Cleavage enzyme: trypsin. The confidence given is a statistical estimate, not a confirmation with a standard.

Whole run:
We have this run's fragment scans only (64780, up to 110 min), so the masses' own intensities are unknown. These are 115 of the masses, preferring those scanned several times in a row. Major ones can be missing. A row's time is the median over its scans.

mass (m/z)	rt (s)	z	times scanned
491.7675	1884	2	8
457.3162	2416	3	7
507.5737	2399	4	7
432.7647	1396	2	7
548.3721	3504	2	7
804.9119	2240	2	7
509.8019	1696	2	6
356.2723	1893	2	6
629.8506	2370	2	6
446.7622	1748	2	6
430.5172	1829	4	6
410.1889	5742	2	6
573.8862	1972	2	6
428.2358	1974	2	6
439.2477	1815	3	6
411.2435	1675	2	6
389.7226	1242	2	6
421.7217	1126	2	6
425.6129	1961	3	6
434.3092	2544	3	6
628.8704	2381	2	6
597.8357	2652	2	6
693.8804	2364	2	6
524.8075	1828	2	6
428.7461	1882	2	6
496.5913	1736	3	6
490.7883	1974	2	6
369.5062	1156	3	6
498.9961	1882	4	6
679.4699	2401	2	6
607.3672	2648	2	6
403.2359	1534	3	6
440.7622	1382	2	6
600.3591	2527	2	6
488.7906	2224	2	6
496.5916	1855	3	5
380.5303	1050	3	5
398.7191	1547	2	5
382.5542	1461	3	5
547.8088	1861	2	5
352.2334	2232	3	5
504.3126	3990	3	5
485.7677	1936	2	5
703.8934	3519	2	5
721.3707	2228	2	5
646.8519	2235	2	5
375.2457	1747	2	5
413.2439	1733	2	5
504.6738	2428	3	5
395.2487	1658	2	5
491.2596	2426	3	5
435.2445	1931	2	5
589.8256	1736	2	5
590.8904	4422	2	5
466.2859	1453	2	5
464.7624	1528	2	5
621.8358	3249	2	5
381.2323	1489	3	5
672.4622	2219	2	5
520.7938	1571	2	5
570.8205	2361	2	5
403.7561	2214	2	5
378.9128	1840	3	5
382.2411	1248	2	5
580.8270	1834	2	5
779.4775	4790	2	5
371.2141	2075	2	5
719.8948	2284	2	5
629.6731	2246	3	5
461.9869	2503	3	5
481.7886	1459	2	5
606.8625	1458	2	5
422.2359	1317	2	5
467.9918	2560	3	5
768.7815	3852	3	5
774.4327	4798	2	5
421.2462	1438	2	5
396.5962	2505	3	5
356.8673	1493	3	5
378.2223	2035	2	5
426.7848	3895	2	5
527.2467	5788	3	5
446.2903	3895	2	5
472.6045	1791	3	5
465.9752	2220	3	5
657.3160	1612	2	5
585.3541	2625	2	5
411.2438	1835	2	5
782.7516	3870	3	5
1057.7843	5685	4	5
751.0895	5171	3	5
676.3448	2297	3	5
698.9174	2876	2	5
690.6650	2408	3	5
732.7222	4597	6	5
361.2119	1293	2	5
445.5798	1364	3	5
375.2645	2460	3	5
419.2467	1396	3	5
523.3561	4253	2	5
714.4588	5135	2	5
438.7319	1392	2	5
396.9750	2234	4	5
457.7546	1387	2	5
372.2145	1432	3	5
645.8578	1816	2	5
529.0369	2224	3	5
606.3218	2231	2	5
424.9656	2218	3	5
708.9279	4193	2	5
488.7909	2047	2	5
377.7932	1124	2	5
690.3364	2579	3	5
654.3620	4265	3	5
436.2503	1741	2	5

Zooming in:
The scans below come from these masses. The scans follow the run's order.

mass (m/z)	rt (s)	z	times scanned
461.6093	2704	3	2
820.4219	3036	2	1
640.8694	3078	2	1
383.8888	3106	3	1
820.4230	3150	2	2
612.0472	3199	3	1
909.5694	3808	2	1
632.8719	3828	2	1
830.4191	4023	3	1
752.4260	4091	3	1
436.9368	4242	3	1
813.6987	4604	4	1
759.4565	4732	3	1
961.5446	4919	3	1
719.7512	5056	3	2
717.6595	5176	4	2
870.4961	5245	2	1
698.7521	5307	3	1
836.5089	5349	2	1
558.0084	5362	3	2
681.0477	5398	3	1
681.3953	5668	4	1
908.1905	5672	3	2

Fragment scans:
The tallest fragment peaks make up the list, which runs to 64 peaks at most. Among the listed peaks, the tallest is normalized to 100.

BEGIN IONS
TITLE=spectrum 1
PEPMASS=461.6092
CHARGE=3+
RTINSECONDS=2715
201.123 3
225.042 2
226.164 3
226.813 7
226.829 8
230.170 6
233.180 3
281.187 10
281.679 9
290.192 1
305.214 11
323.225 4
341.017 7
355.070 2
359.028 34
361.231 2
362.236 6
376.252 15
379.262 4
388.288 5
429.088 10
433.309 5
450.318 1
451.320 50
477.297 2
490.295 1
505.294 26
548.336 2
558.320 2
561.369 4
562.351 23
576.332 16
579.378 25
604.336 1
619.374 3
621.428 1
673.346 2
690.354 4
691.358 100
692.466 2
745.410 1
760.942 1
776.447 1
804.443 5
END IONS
Fragment assignments: 451.320 = y1 | 226.164 = y1²⁺ | 579.378 = y2 | 290.192 = y2²⁺ | 692.466 = y3 | 376.252 = b1 | 505.294 = b2 | 576.332 = b3 | 691.358 = b4 | 804.443 = b5 | 433.309 = y1-H2O | 561.369 = y2-H2O | 562.351 = y2-NH3 | 281.679 = y2-NH3²⁺ | 558.320 = b3-H2O | 673.346 = b4-H2O | 477.297 = a2 | 548.336 = a3 | 776.447 = a5 | 305.214 = tag ion
Candidate: [+304.2071]-AEADIQK[+304.2071]
Confidence: 80%

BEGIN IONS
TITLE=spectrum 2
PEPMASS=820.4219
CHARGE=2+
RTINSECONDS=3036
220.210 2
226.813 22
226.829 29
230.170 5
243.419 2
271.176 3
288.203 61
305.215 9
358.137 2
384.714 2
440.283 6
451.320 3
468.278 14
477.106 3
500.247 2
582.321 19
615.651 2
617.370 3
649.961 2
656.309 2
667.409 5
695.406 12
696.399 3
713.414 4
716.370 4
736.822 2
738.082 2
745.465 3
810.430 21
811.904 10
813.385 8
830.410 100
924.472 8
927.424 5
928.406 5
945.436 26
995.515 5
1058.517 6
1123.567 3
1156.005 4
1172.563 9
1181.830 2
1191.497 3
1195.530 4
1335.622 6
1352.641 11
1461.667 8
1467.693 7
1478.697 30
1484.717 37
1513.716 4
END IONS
Fragment assignments: 288.203 = y2 | 716.370 = y6 | 830.410 = y7 | 945.436 = y8 | 1058.517 = y9 | 1172.563 = y10 | 468.278 = b1 | 582.321 = b2 | 695.406 = b3 | 810.430 = b4 | 924.472 = b5 | 995.515 = b6 | 1123.567 = b7 | 1352.641 = b9 | 271.176 = y2-NH3 | 500.247 = y4-NH3 | 813.385 = y7-NH3 | 927.424 = y8-H2O | 928.406 = y8-NH3 | 1335.622 = b9-NH3 | 440.283 = a1 | 667.409 = a3 | 811.904 = p-NH3²⁺ | 358.137 = internal QND | 305.215 = tag ion
Candidate: [+304.2071]-YNLN[+0.9840]NAQNDLR
Confidence: 99%

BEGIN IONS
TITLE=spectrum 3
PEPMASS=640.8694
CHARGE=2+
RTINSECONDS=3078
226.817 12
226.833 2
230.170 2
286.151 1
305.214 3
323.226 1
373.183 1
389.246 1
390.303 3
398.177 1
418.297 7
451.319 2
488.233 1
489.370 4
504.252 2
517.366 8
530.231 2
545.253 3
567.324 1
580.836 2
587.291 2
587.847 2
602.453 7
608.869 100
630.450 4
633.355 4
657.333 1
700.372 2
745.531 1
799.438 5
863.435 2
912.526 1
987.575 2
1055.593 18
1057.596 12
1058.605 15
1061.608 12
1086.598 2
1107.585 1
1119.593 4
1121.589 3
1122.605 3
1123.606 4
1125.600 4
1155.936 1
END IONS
Fragment assignments: 504.252 = y6 | 863.435 = y9 | 418.297 = b1 | 517.366 = b2 | 630.450 = b3 | 286.151 = y3-NH3 | 373.183 = y4-NH3 | 587.291 = y7-CH4SO | 700.372 = y8-CH4SO | 799.438 = y9-CH4SO | 390.303 = a1 | 489.370 = a2 | 602.453 = a3 | 608.869 = p-CH4SO²⁺ | 305.214 = tag ion
Candidate: [+304.2071]-LVIM[+15.9949]GGSAGR
Confidence: 90%

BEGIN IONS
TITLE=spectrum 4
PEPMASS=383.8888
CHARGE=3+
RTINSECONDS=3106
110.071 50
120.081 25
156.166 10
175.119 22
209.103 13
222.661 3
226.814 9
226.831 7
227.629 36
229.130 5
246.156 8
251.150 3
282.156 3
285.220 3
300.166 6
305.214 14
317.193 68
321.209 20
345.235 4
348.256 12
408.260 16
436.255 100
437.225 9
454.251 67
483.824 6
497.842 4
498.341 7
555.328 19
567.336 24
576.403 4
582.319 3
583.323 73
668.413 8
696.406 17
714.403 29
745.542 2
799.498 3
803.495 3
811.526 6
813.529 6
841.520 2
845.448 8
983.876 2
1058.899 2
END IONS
Fragment assignments: 175.119 = y1 | 246.156 = y2 | 317.193 = y3 | 454.251 = y4 | 227.629 = y4²⁺ | 567.336 = y5 | 714.403 = y6 | 436.255 = b1 | 583.323 = b2 | 696.406 = b3 | 229.130 = y2-NH3 | 300.166 = y3-NH3 | 437.225 = y4-NH3 | 408.260 = a1 | 555.328 = a2 | 668.413 = a3 | 209.103 = internal HA | 251.150 = internal LH | 110.071 = H immonium | 120.081 = F immonium | 305.214 = tag ion
Candidate: [+304.2071]-MFLHAAR
Confidence: 99%

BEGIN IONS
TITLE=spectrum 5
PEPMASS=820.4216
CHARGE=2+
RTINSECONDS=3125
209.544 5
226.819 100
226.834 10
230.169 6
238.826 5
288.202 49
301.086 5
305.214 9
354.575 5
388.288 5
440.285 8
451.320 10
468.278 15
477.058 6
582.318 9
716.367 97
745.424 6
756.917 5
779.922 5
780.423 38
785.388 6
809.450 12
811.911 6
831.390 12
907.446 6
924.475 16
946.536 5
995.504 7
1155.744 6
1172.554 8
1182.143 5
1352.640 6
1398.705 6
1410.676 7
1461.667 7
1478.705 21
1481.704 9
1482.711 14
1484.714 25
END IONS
Same precursor as scan 2. A modification may sit on another residue here, which would move the fragments between the two sites. The peaks in common include scan 2's b1, b2, b5, b6, b9, y2, y6 and y10.
Fragment assignments: 288.202 = y2 | 716.367 = y6 | 831.390 = y7 | 1172.554 = y10 | 468.278 = b1 | 582.318 = b2 | 809.450 = b4 | 924.475 = b5 | 995.504 = b6 | 1352.640 = b9 | 907.446 = b5-NH3 | 440.285 = a1 | 811.911 = p-NH3²⁺ | 305.214 = tag ion
Candidate: [+304.2071]-YNLNN[+0.9840]AQNDLR
Confidence: 99%

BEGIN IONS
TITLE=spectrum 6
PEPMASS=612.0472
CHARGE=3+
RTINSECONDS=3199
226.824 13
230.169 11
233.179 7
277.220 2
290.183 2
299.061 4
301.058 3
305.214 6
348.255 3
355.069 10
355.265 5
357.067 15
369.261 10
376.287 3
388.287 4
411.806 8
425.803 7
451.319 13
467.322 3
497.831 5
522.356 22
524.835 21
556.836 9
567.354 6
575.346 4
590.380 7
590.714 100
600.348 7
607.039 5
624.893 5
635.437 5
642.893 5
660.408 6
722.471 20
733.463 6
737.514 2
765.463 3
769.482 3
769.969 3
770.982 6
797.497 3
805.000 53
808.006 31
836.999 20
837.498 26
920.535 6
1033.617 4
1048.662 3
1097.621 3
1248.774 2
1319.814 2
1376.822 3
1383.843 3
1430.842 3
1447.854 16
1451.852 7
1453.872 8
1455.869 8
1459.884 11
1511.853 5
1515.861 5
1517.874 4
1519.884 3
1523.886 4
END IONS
Fragment assignments: 451.319 = y1 | 522.356 = y2 | 635.437 = y3 | 722.471 = y4 | 837.498 = y5 | 1097.621 = y7 | 737.514 = b1 | 369.261 = b1²⁺ | 425.803 = b2²⁺ | 556.836 = b4²⁺ | 600.348 = b5²⁺ | 920.535 = y6-CH4SO | 1033.617 = y7-CH4SO | 1048.662 = b4-CH4SO | 1248.774 = b6-CH4SO | 1319.814 = b7-CH4SO | 590.714 = p-CH4SO³⁺ | 305.214 = tag ion
Candidate: [+304.2071]-K[+304.2071]LM[+15.9949]DSIAK[+304.2071]
Confidence: 99%

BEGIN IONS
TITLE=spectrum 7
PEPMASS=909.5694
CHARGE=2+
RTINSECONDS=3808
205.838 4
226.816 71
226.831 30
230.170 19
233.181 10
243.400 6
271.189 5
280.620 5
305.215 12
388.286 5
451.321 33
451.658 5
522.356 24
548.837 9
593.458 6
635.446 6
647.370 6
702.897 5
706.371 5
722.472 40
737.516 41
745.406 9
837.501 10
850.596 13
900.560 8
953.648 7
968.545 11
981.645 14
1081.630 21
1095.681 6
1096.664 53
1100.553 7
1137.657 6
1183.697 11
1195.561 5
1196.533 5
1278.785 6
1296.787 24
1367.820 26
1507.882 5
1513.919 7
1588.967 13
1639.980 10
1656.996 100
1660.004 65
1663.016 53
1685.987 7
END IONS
Compared with scan 6, the neutral mass is about 16.00 Da lighter. Shared peaks include scan 6's b1, y1, y2, y3, y4 and y5. Shifted by that mass, divided by the ion's charge: that scan's b4²⁺ to 548.837, y7 to 1081.630.
Fragment assignments: 451.321 = y1 | 522.356 = y2 | 635.446 = y3 | 722.472 = y4 | 837.501 = y5 | 968.545 = y6 | 1081.630 = y7 | 737.516 = b1 | 850.596 = b2 | 981.645 = b3 | 1096.664 = b4 | 548.837 = b4²⁺ | 1183.697 = b5 | 1296.787 = b6 | 1367.820 = b7 | 1278.785 = b6-H2O | 953.648 = a3 | 900.560 = p-H2O²⁺ | 305.215 = tag ion
Candidate: [+304.2071]-K[+304.2071]LMDSIAK[+304.2071]
Confidence: 99%

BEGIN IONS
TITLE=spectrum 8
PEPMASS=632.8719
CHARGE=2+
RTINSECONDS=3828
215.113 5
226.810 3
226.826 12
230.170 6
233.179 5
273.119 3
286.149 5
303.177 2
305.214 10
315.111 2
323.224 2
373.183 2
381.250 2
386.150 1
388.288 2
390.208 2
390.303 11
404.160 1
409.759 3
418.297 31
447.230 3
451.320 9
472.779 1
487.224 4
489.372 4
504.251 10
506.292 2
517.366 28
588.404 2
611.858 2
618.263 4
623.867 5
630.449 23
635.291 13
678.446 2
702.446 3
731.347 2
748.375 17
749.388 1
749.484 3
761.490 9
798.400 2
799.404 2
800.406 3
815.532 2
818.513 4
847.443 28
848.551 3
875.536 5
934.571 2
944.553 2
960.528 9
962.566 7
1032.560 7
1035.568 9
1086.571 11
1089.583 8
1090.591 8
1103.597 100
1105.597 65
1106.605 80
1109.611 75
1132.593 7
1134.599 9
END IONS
Compared with scan 3, the neutral mass is about 16.00 Da lighter. Recurring here: that scan's b1, b2, b3 and y6. Moved by the same mass: that scan's y9 to 847.443.
Fragment assignments: 303.177 = y3 | 390.208 = y4 | 447.230 = y5 | 504.251 = y6 | 635.291 = y7 | 748.375 = y8 | 847.443 = y9 | 418.297 = b1 | 517.366 = b2 | 630.449 = b3 | 761.490 = b4 | 818.513 = b5 | 875.536 = b6 | 962.566 = b7 | 215.113 = y2-NH3 | 286.149 = y3-NH3 | 373.183 = y4-NH3 | 487.224 = y6-NH3 | 618.263 = y7-NH3 | 731.347 = y8-NH3 | 944.553 = b7-H2O | 390.303 = a1 | 489.372 = a2 | 934.571 = a7 | 623.867 = p-H2O²⁺ | 273.119 = internal GGSA | 305.214 = tag ion
Candidate: [+304.2071]-LVIMGGSAGR
Confidence: 99%

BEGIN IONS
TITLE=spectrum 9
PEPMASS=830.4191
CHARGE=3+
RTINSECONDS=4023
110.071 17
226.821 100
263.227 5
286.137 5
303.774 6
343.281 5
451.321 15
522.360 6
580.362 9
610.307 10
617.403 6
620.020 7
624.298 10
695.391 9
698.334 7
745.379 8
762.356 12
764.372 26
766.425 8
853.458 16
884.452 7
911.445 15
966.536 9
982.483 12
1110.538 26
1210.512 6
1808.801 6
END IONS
Fragment assignments: 451.321 = y1 | 580.362 = y2 | 695.391 = y3 | 766.425 = y4 | 853.458 = y5 | 966.536 = y6 | 764.372 = b4 | 911.445 = b5 | 982.483 = b6 | 1110.538 = b7 | 624.298 = b8²⁺ | 762.356 = b10²⁺ | 745.379 = y10-H2O²⁺ | 110.071 = H immonium
Candidate: [+304.2071]-TQDDFAQHFELSADEK[+304.2071]
Confidence: 99%

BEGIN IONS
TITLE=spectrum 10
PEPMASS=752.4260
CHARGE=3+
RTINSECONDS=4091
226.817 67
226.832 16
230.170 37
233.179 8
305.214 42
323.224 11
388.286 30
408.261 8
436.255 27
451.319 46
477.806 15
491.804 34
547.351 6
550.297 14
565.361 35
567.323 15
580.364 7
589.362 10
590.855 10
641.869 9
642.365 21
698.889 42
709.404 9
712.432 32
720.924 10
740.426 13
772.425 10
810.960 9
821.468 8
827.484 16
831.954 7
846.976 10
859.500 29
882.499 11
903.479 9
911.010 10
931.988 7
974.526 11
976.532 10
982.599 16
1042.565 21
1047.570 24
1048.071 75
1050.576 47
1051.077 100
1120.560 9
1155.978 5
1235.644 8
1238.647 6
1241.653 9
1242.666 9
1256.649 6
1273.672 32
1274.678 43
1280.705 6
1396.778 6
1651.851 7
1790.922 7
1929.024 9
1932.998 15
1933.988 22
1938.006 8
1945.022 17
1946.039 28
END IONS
Fragment assignments: 451.319 = y1 | 565.361 = y2 | 712.432 = y3 | 859.500 = y4 | 974.526 = y5 | 1273.672 = y8 | 436.255 = b1 | 550.297 = b2 | 982.599 = b3 | 491.804 = b3²⁺ | 590.855 = b5²⁺ | 1396.778 = b7 | 698.889 = b7²⁺ | 772.425 = b8²⁺ | 547.351 = y2-H2O | 1256.649 = y8-NH3 | 408.261 = a1 | 305.214 = tag ion | 1274.678 = y8+i
Candidate: [+304.2071]-MNK[+304.2071]PTTDFFNK[+304.2071]
Confidence: 99%

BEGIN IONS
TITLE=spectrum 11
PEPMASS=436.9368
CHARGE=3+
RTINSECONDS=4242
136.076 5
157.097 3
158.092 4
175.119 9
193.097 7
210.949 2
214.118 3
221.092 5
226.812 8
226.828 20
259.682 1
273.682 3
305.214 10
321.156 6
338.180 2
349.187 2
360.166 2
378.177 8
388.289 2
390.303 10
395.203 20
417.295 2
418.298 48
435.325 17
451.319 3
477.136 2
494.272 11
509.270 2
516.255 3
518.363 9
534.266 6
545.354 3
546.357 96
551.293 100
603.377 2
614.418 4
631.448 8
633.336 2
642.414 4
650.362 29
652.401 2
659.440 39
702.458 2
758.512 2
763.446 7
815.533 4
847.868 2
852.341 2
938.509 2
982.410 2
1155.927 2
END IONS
Fragment assignments: 175.119 = y1 | 338.180 = y2 | 395.203 = y3 | 494.272 = y4 | 551.293 = y5 | 650.362 = y6 | 763.446 = y7 | 418.298 = b1 | 546.357 = b2 | 659.440 = b3 | 758.512 = b4 | 815.533 = b5 | 158.092 = y1-NH3 | 321.156 = y2-NH3 | 378.177 = y3-NH3 | 534.266 = y5-NH3 | 633.336 = y6-NH3 | 642.414 = b3-NH3 | 390.303 = a1 | 518.363 = a2 | 631.448 = a3 | 157.097 = internal VG | 193.097 = internal GY-CO | 214.118 = internal GVG | 221.092 = internal GY | 136.076 = Y immonium | 305.214 = tag ion
Candidate: [+304.2071]-LQLVGVGYR
Confidence: 99%

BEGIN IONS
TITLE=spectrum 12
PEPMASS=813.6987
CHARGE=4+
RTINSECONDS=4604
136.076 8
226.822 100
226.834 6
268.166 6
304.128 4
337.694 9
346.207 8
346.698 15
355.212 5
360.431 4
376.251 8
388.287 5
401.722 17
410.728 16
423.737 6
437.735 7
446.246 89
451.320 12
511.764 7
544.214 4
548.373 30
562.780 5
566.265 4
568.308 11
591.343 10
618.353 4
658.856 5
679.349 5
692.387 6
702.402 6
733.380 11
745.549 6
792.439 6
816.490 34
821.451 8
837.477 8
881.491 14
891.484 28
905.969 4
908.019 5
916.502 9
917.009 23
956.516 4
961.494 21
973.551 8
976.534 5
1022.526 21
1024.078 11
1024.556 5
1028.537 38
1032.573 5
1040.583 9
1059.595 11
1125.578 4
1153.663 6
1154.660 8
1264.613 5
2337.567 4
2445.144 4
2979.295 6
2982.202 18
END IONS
Fragment assignments: 451.320 = y1 | 548.373 = y2 | 816.490 = y5 | 1040.583 = y7 | 1153.663 = y8 | 702.402 = y10²⁺ | 837.477 = y13²⁺ | 916.502 = y15²⁺ | 376.251 = b1 | 591.343 = b3 | 692.387 = b4 | 891.484 = b6 | 1022.526 = b7 | 1154.660 = y8+i
Candidate: [+304.2071]-ATNTQAMIATIASGNVHIISHPGNPK[+304.2071]
Confidence: 99%

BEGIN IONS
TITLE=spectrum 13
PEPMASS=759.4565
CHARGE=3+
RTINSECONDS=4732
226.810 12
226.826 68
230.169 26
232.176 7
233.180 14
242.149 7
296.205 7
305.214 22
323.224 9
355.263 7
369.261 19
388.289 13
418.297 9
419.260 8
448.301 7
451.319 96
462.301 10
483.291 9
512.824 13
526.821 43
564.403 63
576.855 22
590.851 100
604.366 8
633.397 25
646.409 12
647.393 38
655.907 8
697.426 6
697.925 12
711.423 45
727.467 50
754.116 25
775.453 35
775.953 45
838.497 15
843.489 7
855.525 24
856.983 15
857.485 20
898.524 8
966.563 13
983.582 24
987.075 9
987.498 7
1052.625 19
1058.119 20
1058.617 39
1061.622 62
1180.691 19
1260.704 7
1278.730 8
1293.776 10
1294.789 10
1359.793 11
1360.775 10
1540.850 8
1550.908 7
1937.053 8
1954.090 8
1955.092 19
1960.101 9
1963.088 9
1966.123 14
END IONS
Fragment assignments: 451.319 = y1 | 564.403 = y2 | 727.467 = y3 | 855.525 = y4 | 983.582 = y5 | 369.261 = b1²⁺ | 462.301 = b2²⁺ | 526.821 = b3²⁺ | 1180.691 = b4 | 590.851 = b4²⁺ | 1293.776 = b5 | 647.393 = b5²⁺ | 711.423 = b6²⁺ | 775.453 = b7²⁺ | 856.983 = b8²⁺ | 838.497 = y4-NH3 | 966.563 = y5-NH3 | 242.149 = internal QI | 305.214 = tag ion | 775.953 = b7²⁺+i | 857.485 = b8²⁺+i | 1294.789 = b5+i
Candidate: [+304.2071]-K[+304.2071]WEQIQQYLK[+304.2071]
Confidence: 99%

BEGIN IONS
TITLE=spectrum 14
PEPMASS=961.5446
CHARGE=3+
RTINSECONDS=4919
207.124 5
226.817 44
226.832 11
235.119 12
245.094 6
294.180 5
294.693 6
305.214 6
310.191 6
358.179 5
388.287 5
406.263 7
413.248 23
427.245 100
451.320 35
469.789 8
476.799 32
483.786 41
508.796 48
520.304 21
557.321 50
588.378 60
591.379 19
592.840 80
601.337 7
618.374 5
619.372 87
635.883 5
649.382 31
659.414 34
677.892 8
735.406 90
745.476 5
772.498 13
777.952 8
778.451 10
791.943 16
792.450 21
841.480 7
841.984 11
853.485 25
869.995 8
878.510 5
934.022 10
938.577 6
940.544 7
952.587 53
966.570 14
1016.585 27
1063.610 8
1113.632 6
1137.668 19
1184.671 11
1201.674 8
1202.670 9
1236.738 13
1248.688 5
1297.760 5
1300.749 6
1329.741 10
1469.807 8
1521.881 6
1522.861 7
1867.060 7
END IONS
Fragment assignments: 451.320 = y1 | 588.378 = y2 | 294.693 = y2²⁺ | 659.414 = y3 | 772.498 = y4 | 1016.585 = y6 | 508.796 = y6²⁺ | 1201.674 = y8 | 601.337 = y8²⁺ | 406.263 = b1 | 520.304 = b2 | 619.372 = b3 | 853.485 = b5 | 427.245 = b5²⁺ | 966.570 = b6 | 483.786 = b6²⁺ | 1113.632 = b7 | 557.321 = b7²⁺ | 1184.671 = b8 | 592.840 = b8²⁺ | 1297.760 = b9 | 649.382 = b9²⁺ | 677.892 = b10²⁺ | 1469.807 = b11 | 735.406 = b11²⁺ | 791.943 = b12²⁺ | 841.480 = b13²⁺ | 869.995 = b14²⁺ | 934.022 = b15²⁺ | 952.587 = y6-CH4SO | 476.799 = y6-CH4SO²⁺ | 1137.668 = y8-CH4SO | 1236.738 = y9-CH4SO | 591.379 = a3 | 938.577 = a6 | 207.124 = internal PH-CO | 235.119 = internal PH | 245.094 = internal PM[+15.9949] | 358.179 = internal PM[+15.9949]L | 305.214 = tag ion | 792.450 = b12²⁺+i | 841.984 = b13²⁺+i | 1202.670 = y8+i
Candidate: [+304.2071]-TNVPHIFAIGDIVGQPM[+15.9949]LAHK[+304.2071]
Confidence: 99%

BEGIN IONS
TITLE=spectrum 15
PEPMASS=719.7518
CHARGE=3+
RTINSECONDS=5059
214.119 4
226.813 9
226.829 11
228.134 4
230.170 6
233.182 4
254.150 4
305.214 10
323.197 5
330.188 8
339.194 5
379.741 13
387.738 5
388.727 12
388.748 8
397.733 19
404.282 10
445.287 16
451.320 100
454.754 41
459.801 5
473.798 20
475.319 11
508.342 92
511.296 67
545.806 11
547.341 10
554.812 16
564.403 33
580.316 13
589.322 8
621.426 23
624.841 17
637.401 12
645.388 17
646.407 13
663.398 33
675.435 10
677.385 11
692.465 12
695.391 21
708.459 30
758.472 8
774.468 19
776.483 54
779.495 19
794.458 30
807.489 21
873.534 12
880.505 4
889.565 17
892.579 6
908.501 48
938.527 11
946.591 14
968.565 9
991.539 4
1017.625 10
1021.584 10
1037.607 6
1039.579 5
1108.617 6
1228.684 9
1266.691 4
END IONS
Fragment assignments: 451.320 = y1 | 564.403 = y2 | 692.465 = y3 | 807.489 = y4 | 938.527 = y5 | 1039.579 = y6 | 404.282 = b1 | 475.319 = b2 | 663.398 = b4 | 776.483 = b5 | 889.565 = b6 | 946.591 = b7 | 1017.625 = b8 | 675.435 = y3-NH3 | 645.388 = b4-H2O | 758.472 = b5-H2O | 305.214 = tag ion
Candidate: [+304.2071]-VASTLLGATTMDQLK[+304.2071]
Confidence: 99%

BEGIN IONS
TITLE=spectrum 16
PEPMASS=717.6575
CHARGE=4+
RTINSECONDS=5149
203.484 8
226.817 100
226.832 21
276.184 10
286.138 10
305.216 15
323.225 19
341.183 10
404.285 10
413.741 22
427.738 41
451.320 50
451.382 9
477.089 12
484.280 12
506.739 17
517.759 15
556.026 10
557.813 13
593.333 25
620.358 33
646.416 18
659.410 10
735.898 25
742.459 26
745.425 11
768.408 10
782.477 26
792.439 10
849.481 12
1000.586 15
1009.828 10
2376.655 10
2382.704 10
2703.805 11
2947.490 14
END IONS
Fragment assignments: 451.320 = y1 | 659.410 = y3 | 1000.586 = y6 | 620.358 = b3 | 427.738 = b5²⁺ | 484.280 = b6²⁺ | 557.813 = b7²⁺ | 593.333 = b8²⁺ | 735.898 = b11²⁺ | 792.439 = b12²⁺ | 286.138 = internal IGD | 305.216 = tag ion
Candidate: [+304.2071]-TN[+0.9840]VPHIFAIGDIVGQPMLAHK[+304.2071]
Confidence: 95%

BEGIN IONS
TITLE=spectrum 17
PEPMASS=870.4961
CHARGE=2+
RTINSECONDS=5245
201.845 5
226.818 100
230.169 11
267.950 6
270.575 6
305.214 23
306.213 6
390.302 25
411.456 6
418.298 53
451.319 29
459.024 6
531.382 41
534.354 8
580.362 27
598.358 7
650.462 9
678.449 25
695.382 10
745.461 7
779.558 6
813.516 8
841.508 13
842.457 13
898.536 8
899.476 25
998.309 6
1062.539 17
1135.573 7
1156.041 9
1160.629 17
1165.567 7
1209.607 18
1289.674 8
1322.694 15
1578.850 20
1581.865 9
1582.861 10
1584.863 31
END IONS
Fragment assignments: 451.319 = y1 | 580.362 = y2 | 695.382 = y3 | 842.457 = y4 | 899.476 = y5 | 1062.539 = y6 | 1209.607 = y7 | 1322.694 = y8 | 418.298 = b1 | 531.382 = b2 | 678.449 = b3 | 841.508 = b4 | 898.536 = b5 | 1160.629 = b7 | 1289.674 = b8 | 390.302 = a1 | 813.516 = a4 | 305.214 = tag ion
Candidate: [+304.2071]-ILFYGFDEK[+304.2071]
Confidence: 99%

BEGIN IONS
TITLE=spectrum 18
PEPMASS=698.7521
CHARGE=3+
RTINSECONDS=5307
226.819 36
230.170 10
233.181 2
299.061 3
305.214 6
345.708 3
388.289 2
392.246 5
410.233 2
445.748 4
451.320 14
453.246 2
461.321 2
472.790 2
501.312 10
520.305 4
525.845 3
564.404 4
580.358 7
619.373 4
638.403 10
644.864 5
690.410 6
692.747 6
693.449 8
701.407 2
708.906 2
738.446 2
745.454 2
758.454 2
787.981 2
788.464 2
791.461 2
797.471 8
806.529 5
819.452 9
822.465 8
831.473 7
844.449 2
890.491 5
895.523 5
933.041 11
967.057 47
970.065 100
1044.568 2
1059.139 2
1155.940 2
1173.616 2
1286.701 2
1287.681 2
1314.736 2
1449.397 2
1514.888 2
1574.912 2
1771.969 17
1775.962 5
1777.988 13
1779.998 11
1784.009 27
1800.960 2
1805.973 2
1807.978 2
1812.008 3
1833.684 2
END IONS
Fragment assignments: 451.320 = y1 | 580.358 = y2 | 693.449 = y3 | 806.529 = y4 | 638.403 = y8²⁺ | 738.446 = y10²⁺ | 787.981 = y11²⁺ | 392.246 = b1 | 520.305 = b2 | 619.373 = b3 | 690.410 = b4 | 819.452 = b5 | 890.491 = b6 | 644.864 = b9²⁺ | 701.407 = b10²⁺ | 1514.888 = b11 | 822.465 = b12²⁺ | 791.461 = a5 | 692.747 = p-H2O³⁺ | 305.214 = tag ion
Candidate: [+304.2071]-SQVAEALREILEK[+304.2071]
Confidence: 99%

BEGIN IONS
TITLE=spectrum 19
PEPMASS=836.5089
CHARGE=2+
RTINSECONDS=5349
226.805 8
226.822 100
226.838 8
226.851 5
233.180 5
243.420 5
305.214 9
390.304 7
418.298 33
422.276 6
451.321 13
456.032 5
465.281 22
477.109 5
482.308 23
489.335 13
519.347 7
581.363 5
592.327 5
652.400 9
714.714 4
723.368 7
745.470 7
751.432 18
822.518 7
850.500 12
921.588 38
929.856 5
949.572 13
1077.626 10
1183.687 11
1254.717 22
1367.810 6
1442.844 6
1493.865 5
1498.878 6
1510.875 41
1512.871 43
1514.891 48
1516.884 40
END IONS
Fragment assignments: 482.308 = y4 | 822.518 = y7 | 921.588 = y8 | 1183.687 = y10 | 1254.717 = y11 | 418.298 = b1 | 489.335 = b2 | 751.432 = b4 | 850.500 = b5 | 949.572 = b6 | 1077.626 = b7 | 465.281 = y4-NH3 | 390.304 = a1 | 305.214 = tag ion
Candidate: [+304.2071]-LAFDVVQLPPLR
Confidence: 99%

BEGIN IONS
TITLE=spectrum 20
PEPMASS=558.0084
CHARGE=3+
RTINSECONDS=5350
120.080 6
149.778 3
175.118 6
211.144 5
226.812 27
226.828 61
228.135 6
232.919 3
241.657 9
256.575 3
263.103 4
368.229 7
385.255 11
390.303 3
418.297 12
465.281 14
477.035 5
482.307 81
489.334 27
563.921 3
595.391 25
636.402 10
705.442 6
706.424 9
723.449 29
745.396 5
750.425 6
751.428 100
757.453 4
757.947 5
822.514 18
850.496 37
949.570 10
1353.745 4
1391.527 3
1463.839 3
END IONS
Same neutral mass as scan 19, at another charge and at about the same time. The peaks in common include that scan's b1, b2, b4, b5, b6, y4 and y7.
Fragment assignments: 175.118 = y1 | 385.255 = y3 | 482.307 = y4 | 241.657 = y4²⁺ | 595.391 = y5 | 723.449 = y6 | 822.514 = y7 | 418.297 = b1 | 489.334 = b2 | 636.402 = b3 | 751.428 = b4 | 850.496 = b5 | 949.570 = b6 | 368.229 = y3-NH3 | 465.281 = y4-NH3 | 706.424 = y6-NH3 | 390.303 = a1 | 211.144 = internal LP | 228.135 = internal VQ | 263.103 = internal FD | 120.080 = F immonium
Candidate: [+304.2071]-LAFDVVQLPPLR
Confidence: 99%

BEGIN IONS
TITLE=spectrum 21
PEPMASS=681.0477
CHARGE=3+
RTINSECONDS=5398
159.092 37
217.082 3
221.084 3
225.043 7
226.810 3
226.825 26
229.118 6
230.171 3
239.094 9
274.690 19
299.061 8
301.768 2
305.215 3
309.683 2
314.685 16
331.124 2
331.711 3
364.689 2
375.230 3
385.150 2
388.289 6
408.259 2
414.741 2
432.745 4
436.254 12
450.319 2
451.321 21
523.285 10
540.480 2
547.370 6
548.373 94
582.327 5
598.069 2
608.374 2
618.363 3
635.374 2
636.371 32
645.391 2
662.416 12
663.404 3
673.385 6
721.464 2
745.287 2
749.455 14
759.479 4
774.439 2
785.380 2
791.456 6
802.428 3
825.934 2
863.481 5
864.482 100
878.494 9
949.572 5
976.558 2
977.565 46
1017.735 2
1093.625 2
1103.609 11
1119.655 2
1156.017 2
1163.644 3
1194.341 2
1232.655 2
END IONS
Fragment assignments: 451.321 = y1 | 548.373 = y2 | 274.690 = y2²⁺ | 662.416 = y3 | 331.711 = y3²⁺ | 791.456 = y4 | 878.494 = y5 | 436.254 = b1 | 523.285 = b2 | 636.371 = b3 | 749.455 = b4 | 864.482 = b5 | 977.565 = b6 | 1163.644 = b7 | 645.391 = y3-NH3 | 774.439 = y4-NH3 | 618.363 = b3-H2O | 408.259 = a1 | 608.374 = a3 | 721.464 = a4 | 949.572 = a6 | 217.082 = internal SE | 229.118 = internal LD | 331.124 = internal SEN | 159.092 = W immonium | 305.215 = tag ion
Candidate: [+304.2071]-MSLLDLWSENPK[+304.2071]
Confidence: 99%

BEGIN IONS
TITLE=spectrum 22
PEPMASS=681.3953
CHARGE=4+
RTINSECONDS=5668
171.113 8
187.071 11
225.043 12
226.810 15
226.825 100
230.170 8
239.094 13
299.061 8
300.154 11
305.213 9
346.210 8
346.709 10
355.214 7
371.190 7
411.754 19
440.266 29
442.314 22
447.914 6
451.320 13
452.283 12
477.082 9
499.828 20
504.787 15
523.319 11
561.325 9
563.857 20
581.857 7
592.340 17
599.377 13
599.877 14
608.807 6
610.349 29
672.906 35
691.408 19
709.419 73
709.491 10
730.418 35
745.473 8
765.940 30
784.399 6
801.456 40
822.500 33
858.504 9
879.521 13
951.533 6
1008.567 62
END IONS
Fragment assignments: 451.320 = y1 | 442.314 = y2²⁺ | 499.828 = y3²⁺ | 563.857 = y4²⁺ | 599.377 = y5²⁺ | 672.906 = y6²⁺ | 730.418 = y7²⁺ | 765.940 = y8²⁺ | 801.456 = y9²⁺ | 452.283 = b1 | 523.319 = b2 | 610.349 = b3 | 709.419 = b4 | 822.500 = b5 | 879.521 = b6 | 1008.567 = b7 | 592.340 = b3-H2O | 691.408 = b4-H2O | 171.113 = internal LG | 187.071 = internal GE | 300.154 = internal LGE | 371.190 = internal GEIA | 305.213 = tag ion | 599.877 = y5²⁺+i
Candidate: [+304.2071]-FASVLGEIAADFAQDK[+304.2071]K[+304.2071]
Confidence: 99%

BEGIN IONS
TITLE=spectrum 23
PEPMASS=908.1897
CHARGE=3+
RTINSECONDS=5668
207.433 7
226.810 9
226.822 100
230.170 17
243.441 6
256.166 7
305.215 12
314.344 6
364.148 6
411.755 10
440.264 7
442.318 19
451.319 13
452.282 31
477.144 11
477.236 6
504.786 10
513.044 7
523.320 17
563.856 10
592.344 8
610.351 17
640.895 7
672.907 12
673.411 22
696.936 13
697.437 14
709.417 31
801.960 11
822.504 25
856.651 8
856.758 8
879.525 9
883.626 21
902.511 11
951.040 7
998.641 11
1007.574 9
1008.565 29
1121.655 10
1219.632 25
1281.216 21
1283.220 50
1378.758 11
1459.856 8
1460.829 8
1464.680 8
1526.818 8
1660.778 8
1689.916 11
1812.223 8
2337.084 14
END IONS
The same neutral mass as scan 22, in a different charge state and at about the same time. The peaks in common include scan 22's b4, b5, b6, b7, y1, y2²⁺, y4²⁺ and y6²⁺.
Fragment assignments: 451.319 = y1 | 883.626 = y2 | 442.318 = y2²⁺ | 998.641 = y3 | 563.856 = y4²⁺ | 672.907 = y6²⁺ | 1459.856 = y7 | 951.040 = y12²⁺ | 1007.574 = y13²⁺ | 452.282 = b1 | 523.320 = b2 | 610.351 = b3 | 709.417 = b4 | 822.504 = b5 | 879.525 = b6 | 1008.565 = b7 | 1121.655 = b8 | 1378.758 = b11 | 592.344 = b3-H2O | 902.511 = p-NH3³⁺ | 256.166 = internal IAA | 305.215 = tag ion
Candidate: [+304.2071]-FASVLGEIAADFAQDK[+304.2071]K[+304.2071]
Confidence: 99%

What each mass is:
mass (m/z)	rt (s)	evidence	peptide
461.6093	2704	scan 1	[+304.2071]-AEADIQK[+304.2071] (uncertain)
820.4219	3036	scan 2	[+304.2071]-YNLN[+0.9840]NAQNDLR
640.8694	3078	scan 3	[+304.2071]-LVIM[+15.9949]GGSAGR
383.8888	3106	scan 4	[+304.2071]-MFLHAAR
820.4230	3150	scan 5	[+304.2071]-YNLNN[+0.9840]AQNDLR
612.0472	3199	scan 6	[+304.2071]-K[+304.2071]LM[+15.9949]DSIAK[+304.2071]
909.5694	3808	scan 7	[+304.2071]-K[+304.2071]LMDSIAK[+304.2071]
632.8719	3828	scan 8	[+304.2071]-LVIMGGSAGR
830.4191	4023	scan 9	[+304.2071]-TQDDFAQHFELSADEK[+304.2071]
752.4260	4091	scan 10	[+304.2071]-MNK[+304.2071]PTTDFFNK[+304.2071]
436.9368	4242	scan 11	[+304.2071]-LQLVGVGYR
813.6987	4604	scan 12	[+304.2071]-ATNTQAMIATIASGNVHIISHPGNPK[+304.2071]
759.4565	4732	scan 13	[+304.2071]-K[+304.2071]WEQIQQYLK[+304.2071]
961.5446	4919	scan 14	[+304.2071]-TNVPHIFAIGDIVGQPM[+15.9949]LAHK[+304.2071]
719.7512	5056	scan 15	[+304.2071]-VASTLLGATTMDQLK[+304.2071]
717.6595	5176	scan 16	[+304.2071]-TN[+0.9840]VPHIFAIGDIVGQPMLAHK[+304.2071]
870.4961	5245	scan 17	[+304.2071]-ILFYGFDEK[+304.2071]
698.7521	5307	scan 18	[+304.2071]-SQVAEALREILEK[+304.2071]
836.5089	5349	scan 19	[+304.2071]-LAFDVVQLPPLR
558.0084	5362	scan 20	[+304.2071]-LAFDVVQLPPLR
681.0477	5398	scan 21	[+304.2071]-MSLLDLWSENPK[+304.2071]
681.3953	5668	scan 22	[+304.2071]-FASVLGEIAADFAQDK[+304.2071]K[+304.2071]
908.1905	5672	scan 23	[+304.2071]-FASVLGEIAADFAQDK[+304.2071]K[+304.2071]